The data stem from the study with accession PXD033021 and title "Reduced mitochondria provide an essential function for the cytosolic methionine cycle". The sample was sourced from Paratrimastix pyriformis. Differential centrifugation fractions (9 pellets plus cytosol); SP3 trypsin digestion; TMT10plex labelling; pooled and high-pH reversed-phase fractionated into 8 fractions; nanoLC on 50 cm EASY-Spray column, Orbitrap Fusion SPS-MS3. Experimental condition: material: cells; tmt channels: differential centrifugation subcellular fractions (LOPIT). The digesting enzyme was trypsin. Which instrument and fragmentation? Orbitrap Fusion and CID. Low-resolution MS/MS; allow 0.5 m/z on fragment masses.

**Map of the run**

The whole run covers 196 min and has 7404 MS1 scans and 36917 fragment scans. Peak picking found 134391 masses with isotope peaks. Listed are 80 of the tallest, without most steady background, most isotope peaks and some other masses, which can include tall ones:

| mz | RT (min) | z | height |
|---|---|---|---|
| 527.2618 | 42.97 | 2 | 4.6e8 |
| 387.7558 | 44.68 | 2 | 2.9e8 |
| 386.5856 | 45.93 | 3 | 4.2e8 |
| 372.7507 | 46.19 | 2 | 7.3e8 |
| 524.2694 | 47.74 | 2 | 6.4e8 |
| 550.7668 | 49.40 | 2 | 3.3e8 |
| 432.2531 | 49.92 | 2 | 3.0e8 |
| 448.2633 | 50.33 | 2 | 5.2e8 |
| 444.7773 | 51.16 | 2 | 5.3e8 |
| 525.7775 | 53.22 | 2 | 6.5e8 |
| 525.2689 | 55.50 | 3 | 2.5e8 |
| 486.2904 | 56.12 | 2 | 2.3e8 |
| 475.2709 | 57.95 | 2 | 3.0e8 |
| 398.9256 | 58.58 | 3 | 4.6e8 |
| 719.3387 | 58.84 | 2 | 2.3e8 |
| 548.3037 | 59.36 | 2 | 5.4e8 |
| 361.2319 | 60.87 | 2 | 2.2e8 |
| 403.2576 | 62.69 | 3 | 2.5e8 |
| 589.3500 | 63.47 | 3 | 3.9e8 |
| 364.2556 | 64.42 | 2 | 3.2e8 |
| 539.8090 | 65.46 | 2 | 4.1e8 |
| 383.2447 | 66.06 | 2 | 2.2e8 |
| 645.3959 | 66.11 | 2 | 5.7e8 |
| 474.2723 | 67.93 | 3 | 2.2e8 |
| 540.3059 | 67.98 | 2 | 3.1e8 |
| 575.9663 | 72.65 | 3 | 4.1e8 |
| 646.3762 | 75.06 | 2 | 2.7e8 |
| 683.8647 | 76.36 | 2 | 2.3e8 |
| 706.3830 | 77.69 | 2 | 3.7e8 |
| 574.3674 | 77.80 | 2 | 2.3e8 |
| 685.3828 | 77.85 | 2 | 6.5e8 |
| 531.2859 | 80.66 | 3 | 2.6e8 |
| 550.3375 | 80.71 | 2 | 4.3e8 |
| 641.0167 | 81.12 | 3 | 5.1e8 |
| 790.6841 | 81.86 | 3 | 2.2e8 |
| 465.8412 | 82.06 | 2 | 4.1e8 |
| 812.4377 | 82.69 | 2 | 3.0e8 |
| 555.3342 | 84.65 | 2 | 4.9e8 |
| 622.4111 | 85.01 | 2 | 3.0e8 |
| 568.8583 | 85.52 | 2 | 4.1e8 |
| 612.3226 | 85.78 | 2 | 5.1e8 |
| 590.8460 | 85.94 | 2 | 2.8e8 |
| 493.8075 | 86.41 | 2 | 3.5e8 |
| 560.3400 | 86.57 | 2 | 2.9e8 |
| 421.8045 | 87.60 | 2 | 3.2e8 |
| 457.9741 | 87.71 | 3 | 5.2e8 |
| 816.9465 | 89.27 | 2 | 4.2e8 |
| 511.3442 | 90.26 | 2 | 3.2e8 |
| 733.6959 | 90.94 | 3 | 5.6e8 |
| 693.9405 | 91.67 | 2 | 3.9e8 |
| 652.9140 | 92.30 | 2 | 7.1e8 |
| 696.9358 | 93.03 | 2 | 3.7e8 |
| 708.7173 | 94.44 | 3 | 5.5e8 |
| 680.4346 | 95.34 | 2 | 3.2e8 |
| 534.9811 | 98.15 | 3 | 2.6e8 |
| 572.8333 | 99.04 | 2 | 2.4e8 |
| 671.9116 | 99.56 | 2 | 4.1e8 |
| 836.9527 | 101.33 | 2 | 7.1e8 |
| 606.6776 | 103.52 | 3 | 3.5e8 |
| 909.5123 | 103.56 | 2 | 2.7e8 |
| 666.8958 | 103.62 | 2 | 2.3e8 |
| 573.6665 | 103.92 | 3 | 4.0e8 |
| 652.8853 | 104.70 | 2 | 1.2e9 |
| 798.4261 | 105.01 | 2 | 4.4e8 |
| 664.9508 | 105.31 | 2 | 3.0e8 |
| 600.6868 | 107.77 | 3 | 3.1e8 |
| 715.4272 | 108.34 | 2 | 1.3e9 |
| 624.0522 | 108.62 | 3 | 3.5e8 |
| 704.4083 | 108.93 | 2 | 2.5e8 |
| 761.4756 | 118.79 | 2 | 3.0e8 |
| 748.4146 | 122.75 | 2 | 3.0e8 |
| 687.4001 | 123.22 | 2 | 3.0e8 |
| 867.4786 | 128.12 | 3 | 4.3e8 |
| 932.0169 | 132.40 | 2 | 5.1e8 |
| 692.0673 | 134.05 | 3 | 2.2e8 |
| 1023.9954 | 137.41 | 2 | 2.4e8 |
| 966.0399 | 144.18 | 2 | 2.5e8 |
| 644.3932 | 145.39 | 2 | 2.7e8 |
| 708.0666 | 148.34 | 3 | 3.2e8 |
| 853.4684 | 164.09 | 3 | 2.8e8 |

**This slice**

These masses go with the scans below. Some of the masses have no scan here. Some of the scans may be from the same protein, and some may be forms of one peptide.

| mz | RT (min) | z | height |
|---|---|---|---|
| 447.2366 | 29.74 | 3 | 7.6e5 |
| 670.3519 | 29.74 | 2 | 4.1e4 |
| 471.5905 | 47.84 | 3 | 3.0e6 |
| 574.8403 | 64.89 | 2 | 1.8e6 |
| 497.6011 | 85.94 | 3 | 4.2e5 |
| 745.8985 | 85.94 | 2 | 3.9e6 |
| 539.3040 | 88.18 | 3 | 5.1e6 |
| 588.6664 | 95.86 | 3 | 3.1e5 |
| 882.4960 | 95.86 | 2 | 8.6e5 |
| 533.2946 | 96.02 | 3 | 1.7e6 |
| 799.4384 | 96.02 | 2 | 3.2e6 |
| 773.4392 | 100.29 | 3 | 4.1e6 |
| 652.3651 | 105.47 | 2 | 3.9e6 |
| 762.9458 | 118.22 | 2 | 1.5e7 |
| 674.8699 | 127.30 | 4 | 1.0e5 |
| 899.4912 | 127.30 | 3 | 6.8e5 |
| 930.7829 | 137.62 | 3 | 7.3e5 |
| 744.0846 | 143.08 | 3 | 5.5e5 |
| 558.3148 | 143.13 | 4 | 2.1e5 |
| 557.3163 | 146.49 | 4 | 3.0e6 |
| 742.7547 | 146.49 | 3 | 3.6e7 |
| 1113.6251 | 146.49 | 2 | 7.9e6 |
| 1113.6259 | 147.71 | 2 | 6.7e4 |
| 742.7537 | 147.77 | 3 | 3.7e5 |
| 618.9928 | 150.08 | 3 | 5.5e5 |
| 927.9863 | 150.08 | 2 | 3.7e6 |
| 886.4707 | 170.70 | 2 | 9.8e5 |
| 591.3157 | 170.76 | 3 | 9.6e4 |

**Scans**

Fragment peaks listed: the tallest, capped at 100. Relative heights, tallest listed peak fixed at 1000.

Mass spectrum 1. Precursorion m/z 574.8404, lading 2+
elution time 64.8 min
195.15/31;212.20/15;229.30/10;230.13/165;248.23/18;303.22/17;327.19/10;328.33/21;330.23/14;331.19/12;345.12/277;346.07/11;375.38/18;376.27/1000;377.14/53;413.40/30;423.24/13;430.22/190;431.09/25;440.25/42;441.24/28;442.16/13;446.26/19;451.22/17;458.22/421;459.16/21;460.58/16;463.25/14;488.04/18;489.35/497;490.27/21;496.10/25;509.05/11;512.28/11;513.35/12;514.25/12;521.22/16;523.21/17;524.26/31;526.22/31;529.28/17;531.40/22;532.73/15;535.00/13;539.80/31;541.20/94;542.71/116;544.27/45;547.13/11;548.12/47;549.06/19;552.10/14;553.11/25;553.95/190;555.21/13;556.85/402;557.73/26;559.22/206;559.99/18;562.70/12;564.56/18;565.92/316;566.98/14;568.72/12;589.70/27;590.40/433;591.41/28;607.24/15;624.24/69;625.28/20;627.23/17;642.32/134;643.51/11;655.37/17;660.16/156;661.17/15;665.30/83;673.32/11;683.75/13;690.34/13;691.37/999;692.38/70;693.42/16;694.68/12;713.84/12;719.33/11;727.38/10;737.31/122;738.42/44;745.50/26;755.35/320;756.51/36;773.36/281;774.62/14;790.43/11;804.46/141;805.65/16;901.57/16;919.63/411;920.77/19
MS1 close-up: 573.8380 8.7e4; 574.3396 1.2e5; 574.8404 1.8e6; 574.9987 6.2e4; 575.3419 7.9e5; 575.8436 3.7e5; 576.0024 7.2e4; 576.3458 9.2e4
Rank 1: TQDITTLK[TMT6plex] [near certain, 99%]
Protein: Tenascin (PAPYR_951, A0ABQ8UT77)
Labelled peaks: 230.13 b2; 345.12 b3; 376.27 y1; 377.14 y1 iso1; 430.22 a4; 440.25 b4-H2O; 458.22 b4; 459.16 b4 iso1; 489.35 y2; 490.27 y2 iso1; 524.26 y7²⁺; 541.20 b5-H2O; 559.22 b5; 565.92 precursor-H2O²⁺; 590.40 y3; 591.41 y3 iso1; 642.32 b6-H2O; 643.51 b6-H2O iso1; 660.16 b6; 661.17 b6 iso1; 691.37 y4; 692.38 y4 iso1; 755.35 b7-H2O; 773.36 b7; 804.46 y5; 805.65 y5 iso1; 919.63 y6; 920.77 y6 iso1

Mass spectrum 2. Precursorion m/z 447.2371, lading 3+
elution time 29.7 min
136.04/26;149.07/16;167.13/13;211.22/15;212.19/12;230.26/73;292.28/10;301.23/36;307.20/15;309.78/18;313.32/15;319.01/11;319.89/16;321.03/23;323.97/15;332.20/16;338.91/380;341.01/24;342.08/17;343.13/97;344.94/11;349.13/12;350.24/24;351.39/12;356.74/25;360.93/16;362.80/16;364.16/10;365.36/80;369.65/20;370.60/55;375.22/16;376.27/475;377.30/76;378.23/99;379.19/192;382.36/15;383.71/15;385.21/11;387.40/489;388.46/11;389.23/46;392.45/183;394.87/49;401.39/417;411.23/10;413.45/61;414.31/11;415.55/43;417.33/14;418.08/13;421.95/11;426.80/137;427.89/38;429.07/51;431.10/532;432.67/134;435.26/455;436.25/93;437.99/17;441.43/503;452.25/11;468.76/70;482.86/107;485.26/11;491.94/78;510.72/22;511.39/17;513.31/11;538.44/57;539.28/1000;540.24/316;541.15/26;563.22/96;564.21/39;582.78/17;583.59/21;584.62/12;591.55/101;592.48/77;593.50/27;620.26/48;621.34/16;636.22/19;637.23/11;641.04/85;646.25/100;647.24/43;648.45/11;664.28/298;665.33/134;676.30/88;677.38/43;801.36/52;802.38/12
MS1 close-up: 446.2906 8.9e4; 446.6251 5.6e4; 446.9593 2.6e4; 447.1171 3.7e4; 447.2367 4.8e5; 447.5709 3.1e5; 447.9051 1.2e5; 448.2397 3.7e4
Rank 1: RYDQTHYK[TMT6plex] [near certain, 99%]
Protein: Tenascin (PAPYR_951, A0ABQ8UT77)
Labelled peaks: 136.04 imm. Y; 338.91 y3²⁺; 376.27 y1; 377.30 y1 iso1; 389.23 y4²⁺; 401.39 b6²⁺; 435.26 b3; 436.25 b3 iso1; 441.43 precursor-H2O³⁺; 482.86 b7²⁺; 510.72 y6²⁺; 539.28 y2; 540.24 y2 iso1; 563.22 b4; 564.21 b4 iso1; 646.25 b5-H2O; 664.28 b5; 665.33 b5 iso1; 676.30 y3; 677.38 y3 iso1; 801.36 b6; 802.38 b6 iso1

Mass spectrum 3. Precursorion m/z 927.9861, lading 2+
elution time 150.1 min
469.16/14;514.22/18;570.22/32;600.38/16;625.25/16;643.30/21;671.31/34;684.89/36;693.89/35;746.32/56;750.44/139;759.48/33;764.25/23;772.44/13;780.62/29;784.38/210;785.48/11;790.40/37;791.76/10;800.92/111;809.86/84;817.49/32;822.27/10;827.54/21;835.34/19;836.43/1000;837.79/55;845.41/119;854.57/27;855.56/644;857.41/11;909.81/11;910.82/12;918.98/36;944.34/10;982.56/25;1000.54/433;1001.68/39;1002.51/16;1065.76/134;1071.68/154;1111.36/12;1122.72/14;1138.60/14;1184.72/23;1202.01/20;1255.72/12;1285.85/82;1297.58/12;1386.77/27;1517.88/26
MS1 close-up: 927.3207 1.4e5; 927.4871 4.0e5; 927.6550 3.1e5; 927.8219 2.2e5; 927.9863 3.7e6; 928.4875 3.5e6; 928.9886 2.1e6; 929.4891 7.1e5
Rank 1: [TMT6plex]-QNQALAPIGYTMTAF [near certain, 99%]
Protein: Tenascin (PAPYR_951, A0ABQ8UT77)
Labelled peaks: 570.22 y5; 643.30 a4; 671.31 b4; 784.38 b5; 785.48 b5 iso1; 790.40 y7; 827.54 a6; 855.56 b6; 918.98 precursor-H2O²⁺; 982.56 y9-H2O; 1000.54 y9; 1001.68 y9 iso1; 1065.76 b8; 1071.68 y10; 1122.72 b9; 1184.72 y11; 1285.85 b10; 1386.77 b11; 1517.88 b12

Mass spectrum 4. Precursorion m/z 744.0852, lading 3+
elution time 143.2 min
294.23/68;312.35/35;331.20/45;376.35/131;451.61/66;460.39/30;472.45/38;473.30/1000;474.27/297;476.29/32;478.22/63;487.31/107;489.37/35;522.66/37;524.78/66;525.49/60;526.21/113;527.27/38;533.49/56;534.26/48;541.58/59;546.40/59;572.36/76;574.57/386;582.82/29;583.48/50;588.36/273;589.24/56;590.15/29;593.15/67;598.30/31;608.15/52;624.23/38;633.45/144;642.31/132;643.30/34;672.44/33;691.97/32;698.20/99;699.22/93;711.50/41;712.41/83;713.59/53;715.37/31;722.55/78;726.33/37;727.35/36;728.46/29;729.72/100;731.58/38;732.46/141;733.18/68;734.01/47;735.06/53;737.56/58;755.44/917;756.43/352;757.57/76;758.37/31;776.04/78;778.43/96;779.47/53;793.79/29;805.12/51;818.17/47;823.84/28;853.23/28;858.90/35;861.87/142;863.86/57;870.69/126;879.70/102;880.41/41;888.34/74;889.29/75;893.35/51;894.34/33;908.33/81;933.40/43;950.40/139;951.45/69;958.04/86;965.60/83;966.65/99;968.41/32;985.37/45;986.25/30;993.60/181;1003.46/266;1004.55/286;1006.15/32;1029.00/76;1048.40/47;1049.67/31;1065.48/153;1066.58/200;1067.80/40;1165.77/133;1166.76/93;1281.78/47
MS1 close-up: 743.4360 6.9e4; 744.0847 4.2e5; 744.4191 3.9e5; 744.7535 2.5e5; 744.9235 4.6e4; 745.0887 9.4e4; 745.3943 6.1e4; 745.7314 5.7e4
Rank 1: [TMT6plex]-TPLTIPLTVDGDW[Trp->Kynurenin]DPK[TMT6plex] [very likely, 90%]
Protein: Tenascin (PAPYR_951, A0ABQ8UT77)
Labelled peaks: 331.20 b1; 376.35 y1; 473.30 y2; 474.27 y2 iso1; 574.57 b9-H2O²⁺; 588.36 y3; 589.24 y3 iso1; 633.45 y9²⁺; 642.31 b4; 643.30 b4 iso1; 755.44 b5; 756.43 b5 iso1; 778.43 y4; 779.47 y4 iso1; 870.69 b14-H2O²⁺; 879.70 b14²⁺; 933.40 y6-NH3; 950.40 y6; 951.45 y6 iso1; 965.60 b7; 1048.40 y7-NH3; 1065.48 y7; 1066.58 b8; 1165.77 b9; 1166.76 b9 iso1

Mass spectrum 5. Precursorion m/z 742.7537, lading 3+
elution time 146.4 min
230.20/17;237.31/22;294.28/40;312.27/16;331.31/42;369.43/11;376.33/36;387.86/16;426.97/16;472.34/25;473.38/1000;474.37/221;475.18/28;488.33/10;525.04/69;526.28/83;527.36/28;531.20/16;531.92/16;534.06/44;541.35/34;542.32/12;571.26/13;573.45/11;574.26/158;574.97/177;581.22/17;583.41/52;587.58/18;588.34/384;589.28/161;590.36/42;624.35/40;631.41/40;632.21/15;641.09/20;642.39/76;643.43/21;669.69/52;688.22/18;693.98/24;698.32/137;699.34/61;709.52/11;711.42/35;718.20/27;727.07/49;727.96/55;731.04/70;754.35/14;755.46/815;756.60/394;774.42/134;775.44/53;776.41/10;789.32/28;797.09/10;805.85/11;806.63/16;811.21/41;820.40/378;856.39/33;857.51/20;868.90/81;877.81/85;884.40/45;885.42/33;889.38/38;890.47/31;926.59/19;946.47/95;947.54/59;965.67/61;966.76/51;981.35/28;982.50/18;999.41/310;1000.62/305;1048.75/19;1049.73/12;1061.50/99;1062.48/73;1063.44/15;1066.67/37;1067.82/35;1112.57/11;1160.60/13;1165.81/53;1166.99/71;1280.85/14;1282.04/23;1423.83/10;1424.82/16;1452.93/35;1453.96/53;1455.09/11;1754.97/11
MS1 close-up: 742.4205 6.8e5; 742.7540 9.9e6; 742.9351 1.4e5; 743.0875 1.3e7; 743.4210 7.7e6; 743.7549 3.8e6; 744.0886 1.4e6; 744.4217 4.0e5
Compared with scan 4, the neutral mass is about 3.99 Da lighter. Shared peaks include that scan's b4, b5, b7, b8, b9, y1, y2 and y3. Moved by the same mass, divided by the ion's charge: that scan's b14²⁺ to 877.81, y4 to 774.42, y6 to 946.47, y7 to 1061.50, y9²⁺ to 631.41.
Rank 1: [TMT6plex]-TPLTIPLTVDGDWDPK[TMT6plex] [near certain, 99%]
Protein: Tenascin (PAPYR_951, A0ABQ8UT77)
Labelled peaks: 237.31 y2²⁺; 331.31 b1; 376.33 y1; 473.38 y2; 474.37 y2 iso1; 534.06 b8²⁺; 541.35 b3; 542.32 b3 iso1; 574.26 b9-H2O²⁺; 583.41 b9²⁺; 588.34 y3; 589.28 y3 iso1; 624.35 b4-H2O; 631.41 y9²⁺; 642.39 b4; 643.43 b4 iso1; 727.07 b12²⁺; 755.46 b5; 756.60 b5 iso1; 774.42 y4; 775.44 y4 iso1; 820.40 b13²⁺; 868.90 b14-H2O²⁺ or b14-NH3²⁺; 877.81 b14²⁺; 889.38 y5; 946.47 y6; 965.67 b7; 1061.50 y7; 1062.48 y7 iso1; 1066.67 b8; 1160.60 y8; 1165.81 b9; 1452.93 b12

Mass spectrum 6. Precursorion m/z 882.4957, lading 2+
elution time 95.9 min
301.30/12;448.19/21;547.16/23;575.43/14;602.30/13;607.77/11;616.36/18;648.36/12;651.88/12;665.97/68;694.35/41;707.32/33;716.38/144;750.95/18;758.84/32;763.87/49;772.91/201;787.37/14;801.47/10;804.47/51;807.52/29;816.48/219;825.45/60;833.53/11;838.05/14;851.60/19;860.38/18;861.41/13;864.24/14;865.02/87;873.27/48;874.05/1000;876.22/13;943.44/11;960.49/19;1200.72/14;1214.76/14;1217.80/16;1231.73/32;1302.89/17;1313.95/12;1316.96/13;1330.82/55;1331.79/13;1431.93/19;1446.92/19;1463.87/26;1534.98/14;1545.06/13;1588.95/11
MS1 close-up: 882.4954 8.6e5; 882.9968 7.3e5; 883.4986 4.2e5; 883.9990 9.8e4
Rank 1: [TMT6plex]-AFVTRPSSGVVTLSN [near certain, 99%]
Protein: Tenascin (PAPYR_951, A0ABQ8UT77)
Labelled peaks: 448.19 b2; 547.16 b3; 665.97 b11²⁺; 716.38 b12²⁺; 772.91 b13²⁺; 804.47 b5; 807.52 b14-H2O²⁺; 816.48 b14²⁺; 1231.73 b10; 1330.82 b11; 1331.79 b11 iso1; 1463.87 y14

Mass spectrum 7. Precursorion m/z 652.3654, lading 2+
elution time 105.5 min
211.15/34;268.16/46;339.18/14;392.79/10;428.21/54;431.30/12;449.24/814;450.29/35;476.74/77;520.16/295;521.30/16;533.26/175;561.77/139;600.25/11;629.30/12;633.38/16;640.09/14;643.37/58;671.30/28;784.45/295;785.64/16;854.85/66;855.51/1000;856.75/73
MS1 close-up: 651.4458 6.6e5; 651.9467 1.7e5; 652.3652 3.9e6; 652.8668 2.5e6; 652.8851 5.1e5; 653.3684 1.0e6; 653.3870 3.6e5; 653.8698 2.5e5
Compared with scan 3, the neutral mass is about 551.24 Da lighter. The peaks in common include scan 3's b4, b5 and b6. Shifted by that mass: that scan's y9 to 449.24 (y4 here), y10 to 520.16 (y5 here).
Rank 1: [TMT6plex]-QNQALAPIGY [very likely, 90%]
Protein: Tenascin (PAPYR_951, A0ABQ8UT77)
Labelled peaks: 449.24 y4; 450.29 y4 iso1; 520.16 y5; 521.30 y5 iso1; 671.30 b4; 784.45 b5; 785.64 b5 iso1; 855.51 b6

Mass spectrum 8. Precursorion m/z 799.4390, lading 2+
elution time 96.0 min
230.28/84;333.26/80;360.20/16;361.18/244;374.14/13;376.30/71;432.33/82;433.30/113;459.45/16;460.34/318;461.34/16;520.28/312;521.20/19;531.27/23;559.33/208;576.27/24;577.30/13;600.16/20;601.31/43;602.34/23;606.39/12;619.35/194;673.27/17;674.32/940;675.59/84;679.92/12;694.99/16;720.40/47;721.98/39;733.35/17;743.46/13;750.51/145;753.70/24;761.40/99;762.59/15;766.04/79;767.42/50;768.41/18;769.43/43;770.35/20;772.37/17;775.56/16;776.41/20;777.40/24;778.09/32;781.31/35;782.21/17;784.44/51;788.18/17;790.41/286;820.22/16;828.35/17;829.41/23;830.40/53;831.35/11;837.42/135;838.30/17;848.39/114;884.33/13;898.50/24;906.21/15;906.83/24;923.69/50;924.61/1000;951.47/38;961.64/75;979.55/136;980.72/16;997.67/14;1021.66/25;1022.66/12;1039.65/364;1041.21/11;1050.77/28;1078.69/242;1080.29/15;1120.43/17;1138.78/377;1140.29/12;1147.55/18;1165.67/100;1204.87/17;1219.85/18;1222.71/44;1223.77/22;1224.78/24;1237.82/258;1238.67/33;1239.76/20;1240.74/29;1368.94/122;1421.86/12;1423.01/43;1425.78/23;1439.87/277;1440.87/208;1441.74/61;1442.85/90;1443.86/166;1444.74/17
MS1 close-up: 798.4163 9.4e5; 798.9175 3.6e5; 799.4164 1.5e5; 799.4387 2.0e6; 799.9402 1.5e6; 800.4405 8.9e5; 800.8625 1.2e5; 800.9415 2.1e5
Rank 1: [TMT6plex]-MVVDSSMVSGK[TMT6plex] [near certain, 99%]
Protein: Tenascin (PAPYR_951, A0ABQ8UT77)
Labelled peaks: 333.26 a1; 361.18 b1; 376.30 y1; 432.33 a2; 433.30 y2; 460.34 b2; 461.34 b2 iso1; 520.28 y3; 521.20 y3 iso1; 531.27 a3; 559.33 b3; 601.31 y4-H2O; 619.35 y4; 674.32 b4; 750.51 y5; 761.40 b5; 762.59 b5 iso1; 790.41 precursor-H2O²⁺; 830.40 b6-H2O; 831.35 b6-H2O iso1; 837.42 y6; 838.30 y6 iso1; 848.39 b6; 924.61 y7; 951.47 a7; 961.64 b7-H2O; 979.55 b7; 980.72 b7 iso1; 1021.66 y8-H2O; 1022.66 y8-H2O iso1; 1039.65 y8; 1078.69 b8; 1138.78 y9; 1165.67 b9; 1222.71 b10; 1223.77 b10 iso1; 1237.82 y10; 1238.67 y10 iso1

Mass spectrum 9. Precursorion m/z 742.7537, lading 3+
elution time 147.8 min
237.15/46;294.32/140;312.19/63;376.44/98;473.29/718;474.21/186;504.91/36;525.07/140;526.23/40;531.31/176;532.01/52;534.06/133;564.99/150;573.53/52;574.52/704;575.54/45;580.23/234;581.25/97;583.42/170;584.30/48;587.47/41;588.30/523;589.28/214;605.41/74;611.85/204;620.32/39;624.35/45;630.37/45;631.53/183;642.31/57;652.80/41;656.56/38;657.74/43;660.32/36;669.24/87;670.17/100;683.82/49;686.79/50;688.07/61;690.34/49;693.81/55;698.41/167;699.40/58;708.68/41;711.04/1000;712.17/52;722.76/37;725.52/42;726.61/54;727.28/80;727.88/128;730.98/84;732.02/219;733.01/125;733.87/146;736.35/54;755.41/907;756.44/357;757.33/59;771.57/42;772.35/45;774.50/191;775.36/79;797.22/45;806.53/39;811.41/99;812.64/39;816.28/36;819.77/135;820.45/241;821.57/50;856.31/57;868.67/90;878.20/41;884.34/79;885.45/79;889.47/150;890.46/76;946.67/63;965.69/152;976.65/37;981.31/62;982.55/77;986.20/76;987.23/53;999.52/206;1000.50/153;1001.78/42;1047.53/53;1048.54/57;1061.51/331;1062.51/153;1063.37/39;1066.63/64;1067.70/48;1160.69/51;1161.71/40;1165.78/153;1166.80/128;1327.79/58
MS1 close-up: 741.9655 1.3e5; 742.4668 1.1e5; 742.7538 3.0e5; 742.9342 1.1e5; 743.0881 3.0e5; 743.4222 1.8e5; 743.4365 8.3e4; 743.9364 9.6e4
The same precursor as scan 5. The peaks in common include that scan's b9²⁺, y2, y3, y4, y5, y7, y8 and y9²⁺.
Rank 1: [TMT6plex]-TPLTIPLTVDGDWDPK[TMT6plex] [near certain, 99%]
Protein: Tenascin (PAPYR_951, A0ABQ8UT77)
Labelled peaks: 473.29 y2; 474.21 y2 iso1; 525.07 b8-H2O²⁺; 531.31 y7²⁺; 534.06 b8²⁺; 574.52 b9-H2O²⁺; 583.42 b9²⁺; 588.30 y3; 589.28 y3 iso1; 624.35 b4-H2O; 631.53 y9²⁺; 642.31 b4; 669.24 b11²⁺; 736.35 y11²⁺; 755.41 b5; 756.44 b5 iso1; 774.50 y4; 775.36 y4 iso1; 819.77 b13²⁺; 868.67 b14-H2O²⁺; 889.47 y5; 890.46 y5 iso1; 965.69 b7; 1061.51 y7; 1062.51 y7 iso1; 1066.63 b8; 1067.70 b8 iso1; 1160.69 y8; 1161.71 y8 iso1; 1165.78 b9; 1166.80 b9 iso1

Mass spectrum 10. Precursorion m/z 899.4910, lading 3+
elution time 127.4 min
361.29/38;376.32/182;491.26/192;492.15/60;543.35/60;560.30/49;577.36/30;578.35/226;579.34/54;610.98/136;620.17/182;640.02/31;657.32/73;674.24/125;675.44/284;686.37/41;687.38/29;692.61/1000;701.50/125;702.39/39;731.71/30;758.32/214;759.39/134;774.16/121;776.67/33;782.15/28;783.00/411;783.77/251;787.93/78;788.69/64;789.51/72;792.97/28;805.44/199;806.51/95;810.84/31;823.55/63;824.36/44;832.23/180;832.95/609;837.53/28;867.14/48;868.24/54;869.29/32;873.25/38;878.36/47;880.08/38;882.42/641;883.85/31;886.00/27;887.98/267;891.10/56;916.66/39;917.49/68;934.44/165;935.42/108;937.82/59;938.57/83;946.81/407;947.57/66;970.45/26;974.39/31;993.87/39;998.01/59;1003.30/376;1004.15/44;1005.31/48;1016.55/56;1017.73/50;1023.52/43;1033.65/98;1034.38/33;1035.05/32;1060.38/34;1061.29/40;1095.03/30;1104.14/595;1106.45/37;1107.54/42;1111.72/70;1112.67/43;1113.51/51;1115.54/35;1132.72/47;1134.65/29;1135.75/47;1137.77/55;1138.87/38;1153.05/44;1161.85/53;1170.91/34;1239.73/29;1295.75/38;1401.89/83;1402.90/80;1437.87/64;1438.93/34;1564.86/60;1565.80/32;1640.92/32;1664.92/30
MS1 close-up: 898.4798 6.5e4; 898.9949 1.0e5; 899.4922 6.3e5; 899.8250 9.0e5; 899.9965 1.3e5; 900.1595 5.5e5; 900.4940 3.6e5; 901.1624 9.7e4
Rank 1: [TMT6plex]-LTVNTPPANTYYVVELNSDK[TMT6plex] [near certain, 99%]
Protein: Tenascin (PAPYR_951, A0ABQ8UT77)
Labelled peaks: 376.32 y1; 491.26 y2; 492.15 y2 iso1; 543.35 b3; 560.30 y3-H2O; 578.35 y3; 579.34 y3 iso1; 610.98 b10-H2O²⁺; 620.17 b10²⁺; 657.32 b4; 674.24 y4-H2O; 675.44 y4-NH3; 692.61 y4 or b11-H2O²⁺; 701.50 b11²⁺; 758.32 b5; 759.39 b5 iso1; 774.16 b12-H2O²⁺; 783.00 b12²⁺; 805.44 y5; 806.51 y5 iso1; 832.95 b13²⁺; 882.42 b14²⁺; 917.49 y6-NH3; 934.44 y6; 935.42 y6 iso1; 946.81 b15²⁺; 1003.30 b16²⁺; 1016.55 y7-NH3; 1023.52 b8; 1033.65 y7; 1132.72 y8; 1137.77 b9; 1138.87 b9 iso1; 1295.75 y9; 1401.89 b11; 1402.90 b11 iso1; 1564.86 b12; 1565.80 b12 iso1

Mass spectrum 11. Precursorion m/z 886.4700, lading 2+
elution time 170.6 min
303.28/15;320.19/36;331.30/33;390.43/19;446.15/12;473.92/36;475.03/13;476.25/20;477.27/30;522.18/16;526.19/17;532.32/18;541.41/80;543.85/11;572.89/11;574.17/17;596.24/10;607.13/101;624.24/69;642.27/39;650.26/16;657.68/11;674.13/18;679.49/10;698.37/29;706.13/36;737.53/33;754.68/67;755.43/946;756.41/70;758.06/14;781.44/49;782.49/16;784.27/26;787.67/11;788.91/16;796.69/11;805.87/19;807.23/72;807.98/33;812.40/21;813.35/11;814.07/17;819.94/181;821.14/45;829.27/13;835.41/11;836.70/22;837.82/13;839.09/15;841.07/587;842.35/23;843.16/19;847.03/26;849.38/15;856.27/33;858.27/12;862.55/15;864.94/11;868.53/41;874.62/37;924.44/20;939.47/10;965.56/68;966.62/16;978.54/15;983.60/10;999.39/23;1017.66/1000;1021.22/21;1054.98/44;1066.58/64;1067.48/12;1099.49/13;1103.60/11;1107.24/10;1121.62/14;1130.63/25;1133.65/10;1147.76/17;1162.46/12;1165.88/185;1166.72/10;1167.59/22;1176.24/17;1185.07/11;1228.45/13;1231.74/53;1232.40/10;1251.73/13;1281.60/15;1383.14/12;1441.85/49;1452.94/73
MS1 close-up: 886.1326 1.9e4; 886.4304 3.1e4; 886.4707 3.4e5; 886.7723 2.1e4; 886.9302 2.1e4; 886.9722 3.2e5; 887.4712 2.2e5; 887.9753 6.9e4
Against scan 5, this peptide measures about 454.31 Da lighter. Shared peaks include scan 5's b1, b3, b4, b5, b7, b8, b9 and b12. Shifted by that mass: that scan's y4 to 320.19 (y2 here), y7 to 607.13 (y5 here), y8 to 706.13 (y6 here).
Rank 1: [TMT6plex]-TPLTIPLTVDGDWD [near certain, 99%]
Protein: Tenascin (PAPYR_951, A0ABQ8UT77)
Labelled peaks: 320.19 y2; 331.30 b1; 541.41 b3; 607.13 y5; 624.24 b4-H2O; 642.27 b4; 706.13 y6; 737.53 b5-H2O; 755.43 b5; 756.41 b5 iso1; 807.23 y7; 965.56 b7; 966.62 b7 iso1; 999.39 y9-H2O; 1017.66 y9; 1066.58 b8; 1067.48 b8 iso1; 1130.63 y10; 1165.88 b9; 1166.72 b9 iso1; 1231.74 y11; 1441.85 y13; 1452.94 b12

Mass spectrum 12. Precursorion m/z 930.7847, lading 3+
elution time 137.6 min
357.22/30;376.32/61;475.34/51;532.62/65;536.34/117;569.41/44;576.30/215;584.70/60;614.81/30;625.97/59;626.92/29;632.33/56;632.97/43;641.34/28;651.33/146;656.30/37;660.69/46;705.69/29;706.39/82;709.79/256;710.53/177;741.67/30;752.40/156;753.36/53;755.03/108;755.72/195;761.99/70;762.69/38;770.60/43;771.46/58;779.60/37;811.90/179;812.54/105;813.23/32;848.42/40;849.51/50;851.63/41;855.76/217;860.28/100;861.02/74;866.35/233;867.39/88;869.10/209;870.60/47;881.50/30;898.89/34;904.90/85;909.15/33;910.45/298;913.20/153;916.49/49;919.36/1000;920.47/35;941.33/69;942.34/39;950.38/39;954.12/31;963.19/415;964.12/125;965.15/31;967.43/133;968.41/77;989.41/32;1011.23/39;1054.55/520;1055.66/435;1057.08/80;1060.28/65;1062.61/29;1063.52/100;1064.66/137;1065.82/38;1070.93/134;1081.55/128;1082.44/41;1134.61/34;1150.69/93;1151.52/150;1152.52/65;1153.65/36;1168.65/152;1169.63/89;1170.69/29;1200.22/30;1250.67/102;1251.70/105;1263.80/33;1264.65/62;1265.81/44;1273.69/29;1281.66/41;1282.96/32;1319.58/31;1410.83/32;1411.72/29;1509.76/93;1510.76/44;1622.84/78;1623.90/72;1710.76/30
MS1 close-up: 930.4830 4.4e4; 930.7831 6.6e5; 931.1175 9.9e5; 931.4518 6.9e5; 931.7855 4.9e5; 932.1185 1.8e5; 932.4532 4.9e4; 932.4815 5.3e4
Rank 1: [TMT6plex]-SWC[Carbamidomethyl]YDLPVC[Carbamidomethyl]VLSNTNTDC[Carbamidomethyl]K[TMT6plex] [near certain, 99%]
Protein: Tenascin (PAPYR_951, A0ABQ8UT77)
Labelled peaks: 376.32 y1; 475.34 a2; 536.34 y2; 641.34 y9²⁺; 651.33 y3; 752.40 y4; 753.36 y4 iso1; 755.72 b10²⁺; 848.42 y5-H2O; 855.76 b12²⁺; 866.35 y5; 867.39 y5 iso1; 869.10 y13²⁺; 941.33 b5; 942.34 b5 iso1; 963.19 b14²⁺; 967.43 y6; 968.41 y6 iso1; 1054.55 b6; 1055.66 b6 iso1; 1063.52 y7-H2O; 1064.66 y16²⁺; 1070.93 b16²⁺; 1081.55 y7; 1082.44 y7 iso1; 1151.52 b7; 1152.52 b7 iso1; 1168.65 y8; 1169.63 y8 iso1; 1250.67 b8; 1264.65 y9-NH3; 1265.81 y9-NH3 iso1; 1281.66 y9; 1509.76 b10; 1510.76 b10 iso1; 1622.84 b11; 1623.90 b11 iso1

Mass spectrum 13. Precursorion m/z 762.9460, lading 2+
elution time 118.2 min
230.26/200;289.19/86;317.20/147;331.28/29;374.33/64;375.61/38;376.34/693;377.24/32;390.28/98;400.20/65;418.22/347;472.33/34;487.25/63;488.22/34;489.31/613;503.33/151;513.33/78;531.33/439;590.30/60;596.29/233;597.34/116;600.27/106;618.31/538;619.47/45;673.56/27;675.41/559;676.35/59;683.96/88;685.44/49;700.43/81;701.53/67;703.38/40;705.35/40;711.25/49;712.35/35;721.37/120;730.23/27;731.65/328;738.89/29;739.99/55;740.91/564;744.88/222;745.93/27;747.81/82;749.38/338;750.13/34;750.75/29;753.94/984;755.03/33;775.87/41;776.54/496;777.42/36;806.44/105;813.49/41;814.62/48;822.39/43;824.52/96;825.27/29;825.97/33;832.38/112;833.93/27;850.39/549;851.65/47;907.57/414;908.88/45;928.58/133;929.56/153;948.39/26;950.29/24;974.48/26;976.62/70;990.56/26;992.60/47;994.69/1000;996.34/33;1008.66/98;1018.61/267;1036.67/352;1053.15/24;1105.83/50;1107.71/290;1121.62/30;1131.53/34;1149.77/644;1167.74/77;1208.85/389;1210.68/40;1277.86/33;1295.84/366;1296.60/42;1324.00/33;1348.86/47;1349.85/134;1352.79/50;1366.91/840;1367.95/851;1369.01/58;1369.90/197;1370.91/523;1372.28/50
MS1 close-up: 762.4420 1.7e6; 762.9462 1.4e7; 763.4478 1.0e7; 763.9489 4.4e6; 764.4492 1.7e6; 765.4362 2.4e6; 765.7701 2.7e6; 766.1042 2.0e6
Rank 1: [TMT6plex]-STLSMTWLK[TMT6plex] [near certain, 99%]
Protein: Tenascin (PAPYR_951, A0ABQ8UT77)
Labelled peaks: 289.19 a1; 317.20 b1; 376.34 y1; 377.24 y1 iso1; 390.28 a2; 400.20 b2-H2O; 418.22 b2; 472.33 y2-NH3; 489.31 y2; 503.33 a3; 513.33 b3-H2O; 531.33 b3; 600.27 b4-H2O; 618.31 b4; 619.47 b4 iso1; 675.41 y3; 676.35 y3 iso1; 721.37 a5; 749.38 b5; 753.94 precursor-H2O²⁺; 776.54 y4; 777.42 y4 iso1; 832.38 b6-H2O; 850.39 b6; 907.57 y5; 976.62 y6-H2O; 994.69 y6; 1008.66 a7; 1018.61 b7-H2O; 1036.67 b7; 1107.71 y7; 1121.62 a8; 1131.53 b8-H2O; 1149.77 b8; 1208.85 y8

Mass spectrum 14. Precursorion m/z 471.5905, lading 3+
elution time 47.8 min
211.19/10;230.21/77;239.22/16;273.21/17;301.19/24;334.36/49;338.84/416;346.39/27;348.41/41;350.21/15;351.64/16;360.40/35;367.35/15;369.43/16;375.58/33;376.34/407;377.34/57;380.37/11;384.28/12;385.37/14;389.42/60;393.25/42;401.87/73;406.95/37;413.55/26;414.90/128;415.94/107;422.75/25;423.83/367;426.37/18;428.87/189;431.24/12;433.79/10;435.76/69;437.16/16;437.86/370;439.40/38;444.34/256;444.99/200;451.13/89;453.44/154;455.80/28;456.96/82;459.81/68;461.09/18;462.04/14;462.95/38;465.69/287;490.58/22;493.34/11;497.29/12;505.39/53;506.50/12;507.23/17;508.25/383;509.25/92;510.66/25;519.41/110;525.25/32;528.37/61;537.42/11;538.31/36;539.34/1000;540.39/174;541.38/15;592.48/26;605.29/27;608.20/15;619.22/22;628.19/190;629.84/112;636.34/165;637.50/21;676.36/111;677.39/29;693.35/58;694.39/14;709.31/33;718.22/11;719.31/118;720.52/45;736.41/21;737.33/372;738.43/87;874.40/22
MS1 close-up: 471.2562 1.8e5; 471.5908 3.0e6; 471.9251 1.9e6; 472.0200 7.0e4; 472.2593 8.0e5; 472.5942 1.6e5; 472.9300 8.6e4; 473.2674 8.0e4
Compared with scan 2, the neutral mass is about 73.06 Da heavier. Shared peaks include that scan's y1, y2, y3, y3²⁺ and y4²⁺. Moved by the same mass, divided by the ion's charge: scan 2's b3 to 508.25 (b2 here), b4 to 636.34 (b3 here), b5 to 737.33 (b4 here), b6 to 874.40 (b5 here), b6²⁺ to 437.86 (b5²⁺ here).
Rank 1: [TMT6plex]-YDQTHYK[TMT6plex] [near certain, 99%]
Protein: Tenascin (PAPYR_951, A0ABQ8UT77)
Labelled peaks: 338.84 y3²⁺; 376.34 y1; 377.34 y1 iso1; 389.42 y4²⁺; 393.25 b1; 428.87 b5-H2O²⁺; 437.86 b5²⁺; 444.34 y5-H2O²⁺; 453.44 y5²⁺; 465.69 precursor-H2O³⁺; 508.25 b2; 509.25 b2 iso1; 519.41 b6²⁺; 539.34 y2; 540.39 y2 iso1; 636.34 b3; 637.50 b3 iso1; 676.36 y3; 677.39 y3 iso1; 719.31 b4-H2O; 737.33 b4; 738.43 b4 iso1; 874.40 b5

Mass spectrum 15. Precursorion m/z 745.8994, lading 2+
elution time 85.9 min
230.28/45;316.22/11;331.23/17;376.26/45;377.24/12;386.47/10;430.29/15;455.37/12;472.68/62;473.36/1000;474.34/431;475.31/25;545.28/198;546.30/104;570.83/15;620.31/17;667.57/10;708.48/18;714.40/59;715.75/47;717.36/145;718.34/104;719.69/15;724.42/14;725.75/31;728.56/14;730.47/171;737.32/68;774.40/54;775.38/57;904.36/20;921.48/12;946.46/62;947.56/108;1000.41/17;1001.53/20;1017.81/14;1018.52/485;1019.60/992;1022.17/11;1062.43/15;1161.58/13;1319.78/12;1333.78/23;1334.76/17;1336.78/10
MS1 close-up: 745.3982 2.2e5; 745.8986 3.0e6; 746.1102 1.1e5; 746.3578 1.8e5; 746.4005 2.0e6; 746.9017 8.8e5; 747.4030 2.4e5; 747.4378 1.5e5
Against scan 5, the neutral mass is about 735.46 Da lighter. Recurring here: scan 5's b1, y1, y2, y4 and y6. Shifted by that mass: scan 5's b9 to 430.29 (b2 here), b12 to 717.36 (b5 here).
Rank 1: [TMT6plex]-TVDGDWDPK[TMT6plex] [near certain, 99%]
Protein: Tenascin (PAPYR_951, A0ABQ8UT77)
Labelled peaks: 331.23 b1; 376.26 y1; 377.24 y1 iso1; 430.29 b2; 473.36 y2; 474.34 y2 iso1; 545.28 b3; 717.36 b5; 774.40 y4; 946.46 y6; 1000.41 b7-H2O; 1018.52 b7

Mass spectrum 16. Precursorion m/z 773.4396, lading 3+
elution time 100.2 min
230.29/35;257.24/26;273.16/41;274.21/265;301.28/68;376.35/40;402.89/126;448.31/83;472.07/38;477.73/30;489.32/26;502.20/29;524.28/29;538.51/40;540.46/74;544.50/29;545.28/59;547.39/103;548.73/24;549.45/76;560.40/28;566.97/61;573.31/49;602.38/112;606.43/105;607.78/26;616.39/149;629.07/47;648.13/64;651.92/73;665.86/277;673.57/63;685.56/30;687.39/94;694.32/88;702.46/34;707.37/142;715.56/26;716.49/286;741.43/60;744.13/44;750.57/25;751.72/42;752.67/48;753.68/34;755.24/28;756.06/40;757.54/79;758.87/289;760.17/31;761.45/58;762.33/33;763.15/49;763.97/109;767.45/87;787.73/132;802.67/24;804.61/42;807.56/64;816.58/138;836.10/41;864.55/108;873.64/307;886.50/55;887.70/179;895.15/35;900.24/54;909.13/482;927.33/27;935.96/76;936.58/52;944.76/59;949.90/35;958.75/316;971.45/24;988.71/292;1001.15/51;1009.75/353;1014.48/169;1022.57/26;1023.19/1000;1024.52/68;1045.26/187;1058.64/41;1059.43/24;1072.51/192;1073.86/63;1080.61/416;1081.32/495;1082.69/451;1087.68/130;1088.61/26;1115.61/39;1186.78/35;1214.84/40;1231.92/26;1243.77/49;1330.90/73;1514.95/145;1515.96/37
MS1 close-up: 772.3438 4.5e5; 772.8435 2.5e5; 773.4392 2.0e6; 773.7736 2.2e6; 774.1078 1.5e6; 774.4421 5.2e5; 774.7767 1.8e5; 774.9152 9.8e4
Relative to scan 6, this peptide measures about 554.32 Da heavier. Recurring here: scan 6's b2, b3, b5, b10, b12²⁺ and b14²⁺.
Rank 1: [TMT6plex]-AFVTRPSSGVVTLSNAVEVR [near certain, 99%]
Protein: Tenascin (PAPYR_951, A0ABQ8UT77)
Labelled peaks: 257.24 y2-NH3; 274.21 y2; 301.28 b1; 402.89 b5²⁺; 448.31 b2; 544.50 y10²⁺; 547.39 b3; 573.31 y5; 616.39 b10²⁺; 665.86 y13²⁺ or b11²⁺; 687.39 y6; 716.49 b12²⁺; 763.97 b13-H2O²⁺; 787.73 b5-NH3; 804.61 b5; 816.58 b14²⁺; 836.10 y16²⁺; 864.55 b15-H2O²⁺; 873.64 b15²⁺; 887.70 y8; 909.13 b16²⁺; 958.75 b17²⁺; 988.71 y9 or b7; 1009.75 y19²⁺; 1014.48 b18-H2O²⁺; 1023.19 b18²⁺; 1072.51 b19²⁺; 1087.68 y10; 1088.61 y10 iso1; 1186.78 y11; 1231.92 b10; 1243.77 y12; 1514.95 y15; 1515.96 y15 iso1

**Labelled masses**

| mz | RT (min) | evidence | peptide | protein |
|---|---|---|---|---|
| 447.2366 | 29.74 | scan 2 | RYDQTHYK[TMT6plex] | Tenascin (A0ABQ8UT77) |
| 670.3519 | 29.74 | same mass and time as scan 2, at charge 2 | RYDQTHYK[TMT6plex] | Tenascin (A0ABQ8UT77) |
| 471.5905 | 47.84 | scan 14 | [TMT6plex]-YDQTHYK[TMT6plex] | Tenascin (A0ABQ8UT77) |
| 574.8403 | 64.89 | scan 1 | TQDITTLK[TMT6plex] | Tenascin (A0ABQ8UT77) |
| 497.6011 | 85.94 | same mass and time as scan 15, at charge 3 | [TMT6plex]-TVDGDWDPK[TMT6plex] | Tenascin (A0ABQ8UT77) |
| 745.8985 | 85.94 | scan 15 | [TMT6plex]-TVDGDWDPK[TMT6plex] | Tenascin (A0ABQ8UT77) |
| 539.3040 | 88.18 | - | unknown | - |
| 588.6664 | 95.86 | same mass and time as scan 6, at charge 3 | [TMT6plex]-AFVTRPSSGVVTLSN | Tenascin (A0ABQ8UT77) |
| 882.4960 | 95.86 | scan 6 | [TMT6plex]-AFVTRPSSGVVTLSN | Tenascin (A0ABQ8UT77) |
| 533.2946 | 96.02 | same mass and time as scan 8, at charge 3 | [TMT6plex]-MVVDSSMVSGK[TMT6plex] | Tenascin (A0ABQ8UT77) |
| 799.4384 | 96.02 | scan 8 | [TMT6plex]-MVVDSSMVSGK[TMT6plex] | Tenascin (A0ABQ8UT77) |
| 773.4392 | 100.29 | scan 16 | [TMT6plex]-AFVTRPSSGVVTLSNAVEVR | Tenascin (A0ABQ8UT77) |
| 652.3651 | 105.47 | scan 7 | [TMT6plex]-QNQALAPIGY | Tenascin (A0ABQ8UT77) |
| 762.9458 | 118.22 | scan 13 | [TMT6plex]-STLSMTWLK[TMT6plex] | Tenascin (A0ABQ8UT77) |
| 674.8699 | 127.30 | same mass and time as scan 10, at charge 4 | [TMT6plex]-LTVNTPPANTYYVVELNSDK[TMT6plex] | Tenascin (A0ABQ8UT77) |
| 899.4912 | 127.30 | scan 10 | [TMT6plex]-LTVNTPPANTYYVVELNSDK[TMT6plex] | Tenascin (A0ABQ8UT77) |
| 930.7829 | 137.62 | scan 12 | [TMT6plex]-SWC[Carbamidomethyl]YDLPVC[Carbamidomethyl]VLSNTNTDC[Carbamidomethyl]K[TMT6plex] | Tenascin (A0ABQ8UT77) |
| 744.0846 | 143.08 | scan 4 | [TMT6plex]-TPLTIPLTVDGDW[Trp->Kynurenin]DPK[TMT6plex] | Tenascin (A0ABQ8UT77) |
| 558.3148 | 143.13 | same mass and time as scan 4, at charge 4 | [TMT6plex]-TPLTIPLTVDGDW[Trp->Kynurenin]DPK[TMT6plex] | Tenascin (A0ABQ8UT77) |
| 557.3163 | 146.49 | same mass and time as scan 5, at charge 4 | [TMT6plex]-TPLTIPLTVDGDWDPK[TMT6plex] | Tenascin (A0ABQ8UT77) |
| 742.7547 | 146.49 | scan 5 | [TMT6plex]-TPLTIPLTVDGDWDPK[TMT6plex] | Tenascin (A0ABQ8UT77) |
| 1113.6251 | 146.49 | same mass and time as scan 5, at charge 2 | [TMT6plex]-TPLTIPLTVDGDWDPK[TMT6plex] | Tenascin (A0ABQ8UT77) |
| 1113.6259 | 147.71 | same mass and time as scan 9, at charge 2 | [TMT6plex]-TPLTIPLTVDGDWDPK[TMT6plex] | Tenascin (A0ABQ8UT77) |
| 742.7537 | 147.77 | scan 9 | [TMT6plex]-TPLTIPLTVDGDWDPK[TMT6plex] | Tenascin (A0ABQ8UT77) |
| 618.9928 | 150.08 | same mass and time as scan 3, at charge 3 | [TMT6plex]-QNQALAPIGYTMTAF | Tenascin (A0ABQ8UT77) |
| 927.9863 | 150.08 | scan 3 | [TMT6plex]-QNQALAPIGYTMTAF | Tenascin (A0ABQ8UT77) |
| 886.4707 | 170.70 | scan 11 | [TMT6plex]-TPLTIPLTVDGDWD | Tenascin (A0ABQ8UT77) |
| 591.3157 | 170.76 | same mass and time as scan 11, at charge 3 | [TMT6plex]-TPLTIPLTVDGDWD | Tenascin (A0ABQ8UT77) |

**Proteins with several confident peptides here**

- Scans 1, 2, 3, 4, 5, 6, 7, 8, 9, 10, 11, 12, 13, 14, 15 and 16: 14 peptides of Tenascin (PAPYR_951, A0ABQ8UT77). These scans cover residues 54-82, 283-290, 630-644, 647-662, 713-731, 763-782 and 786-804 of its 3574 residues.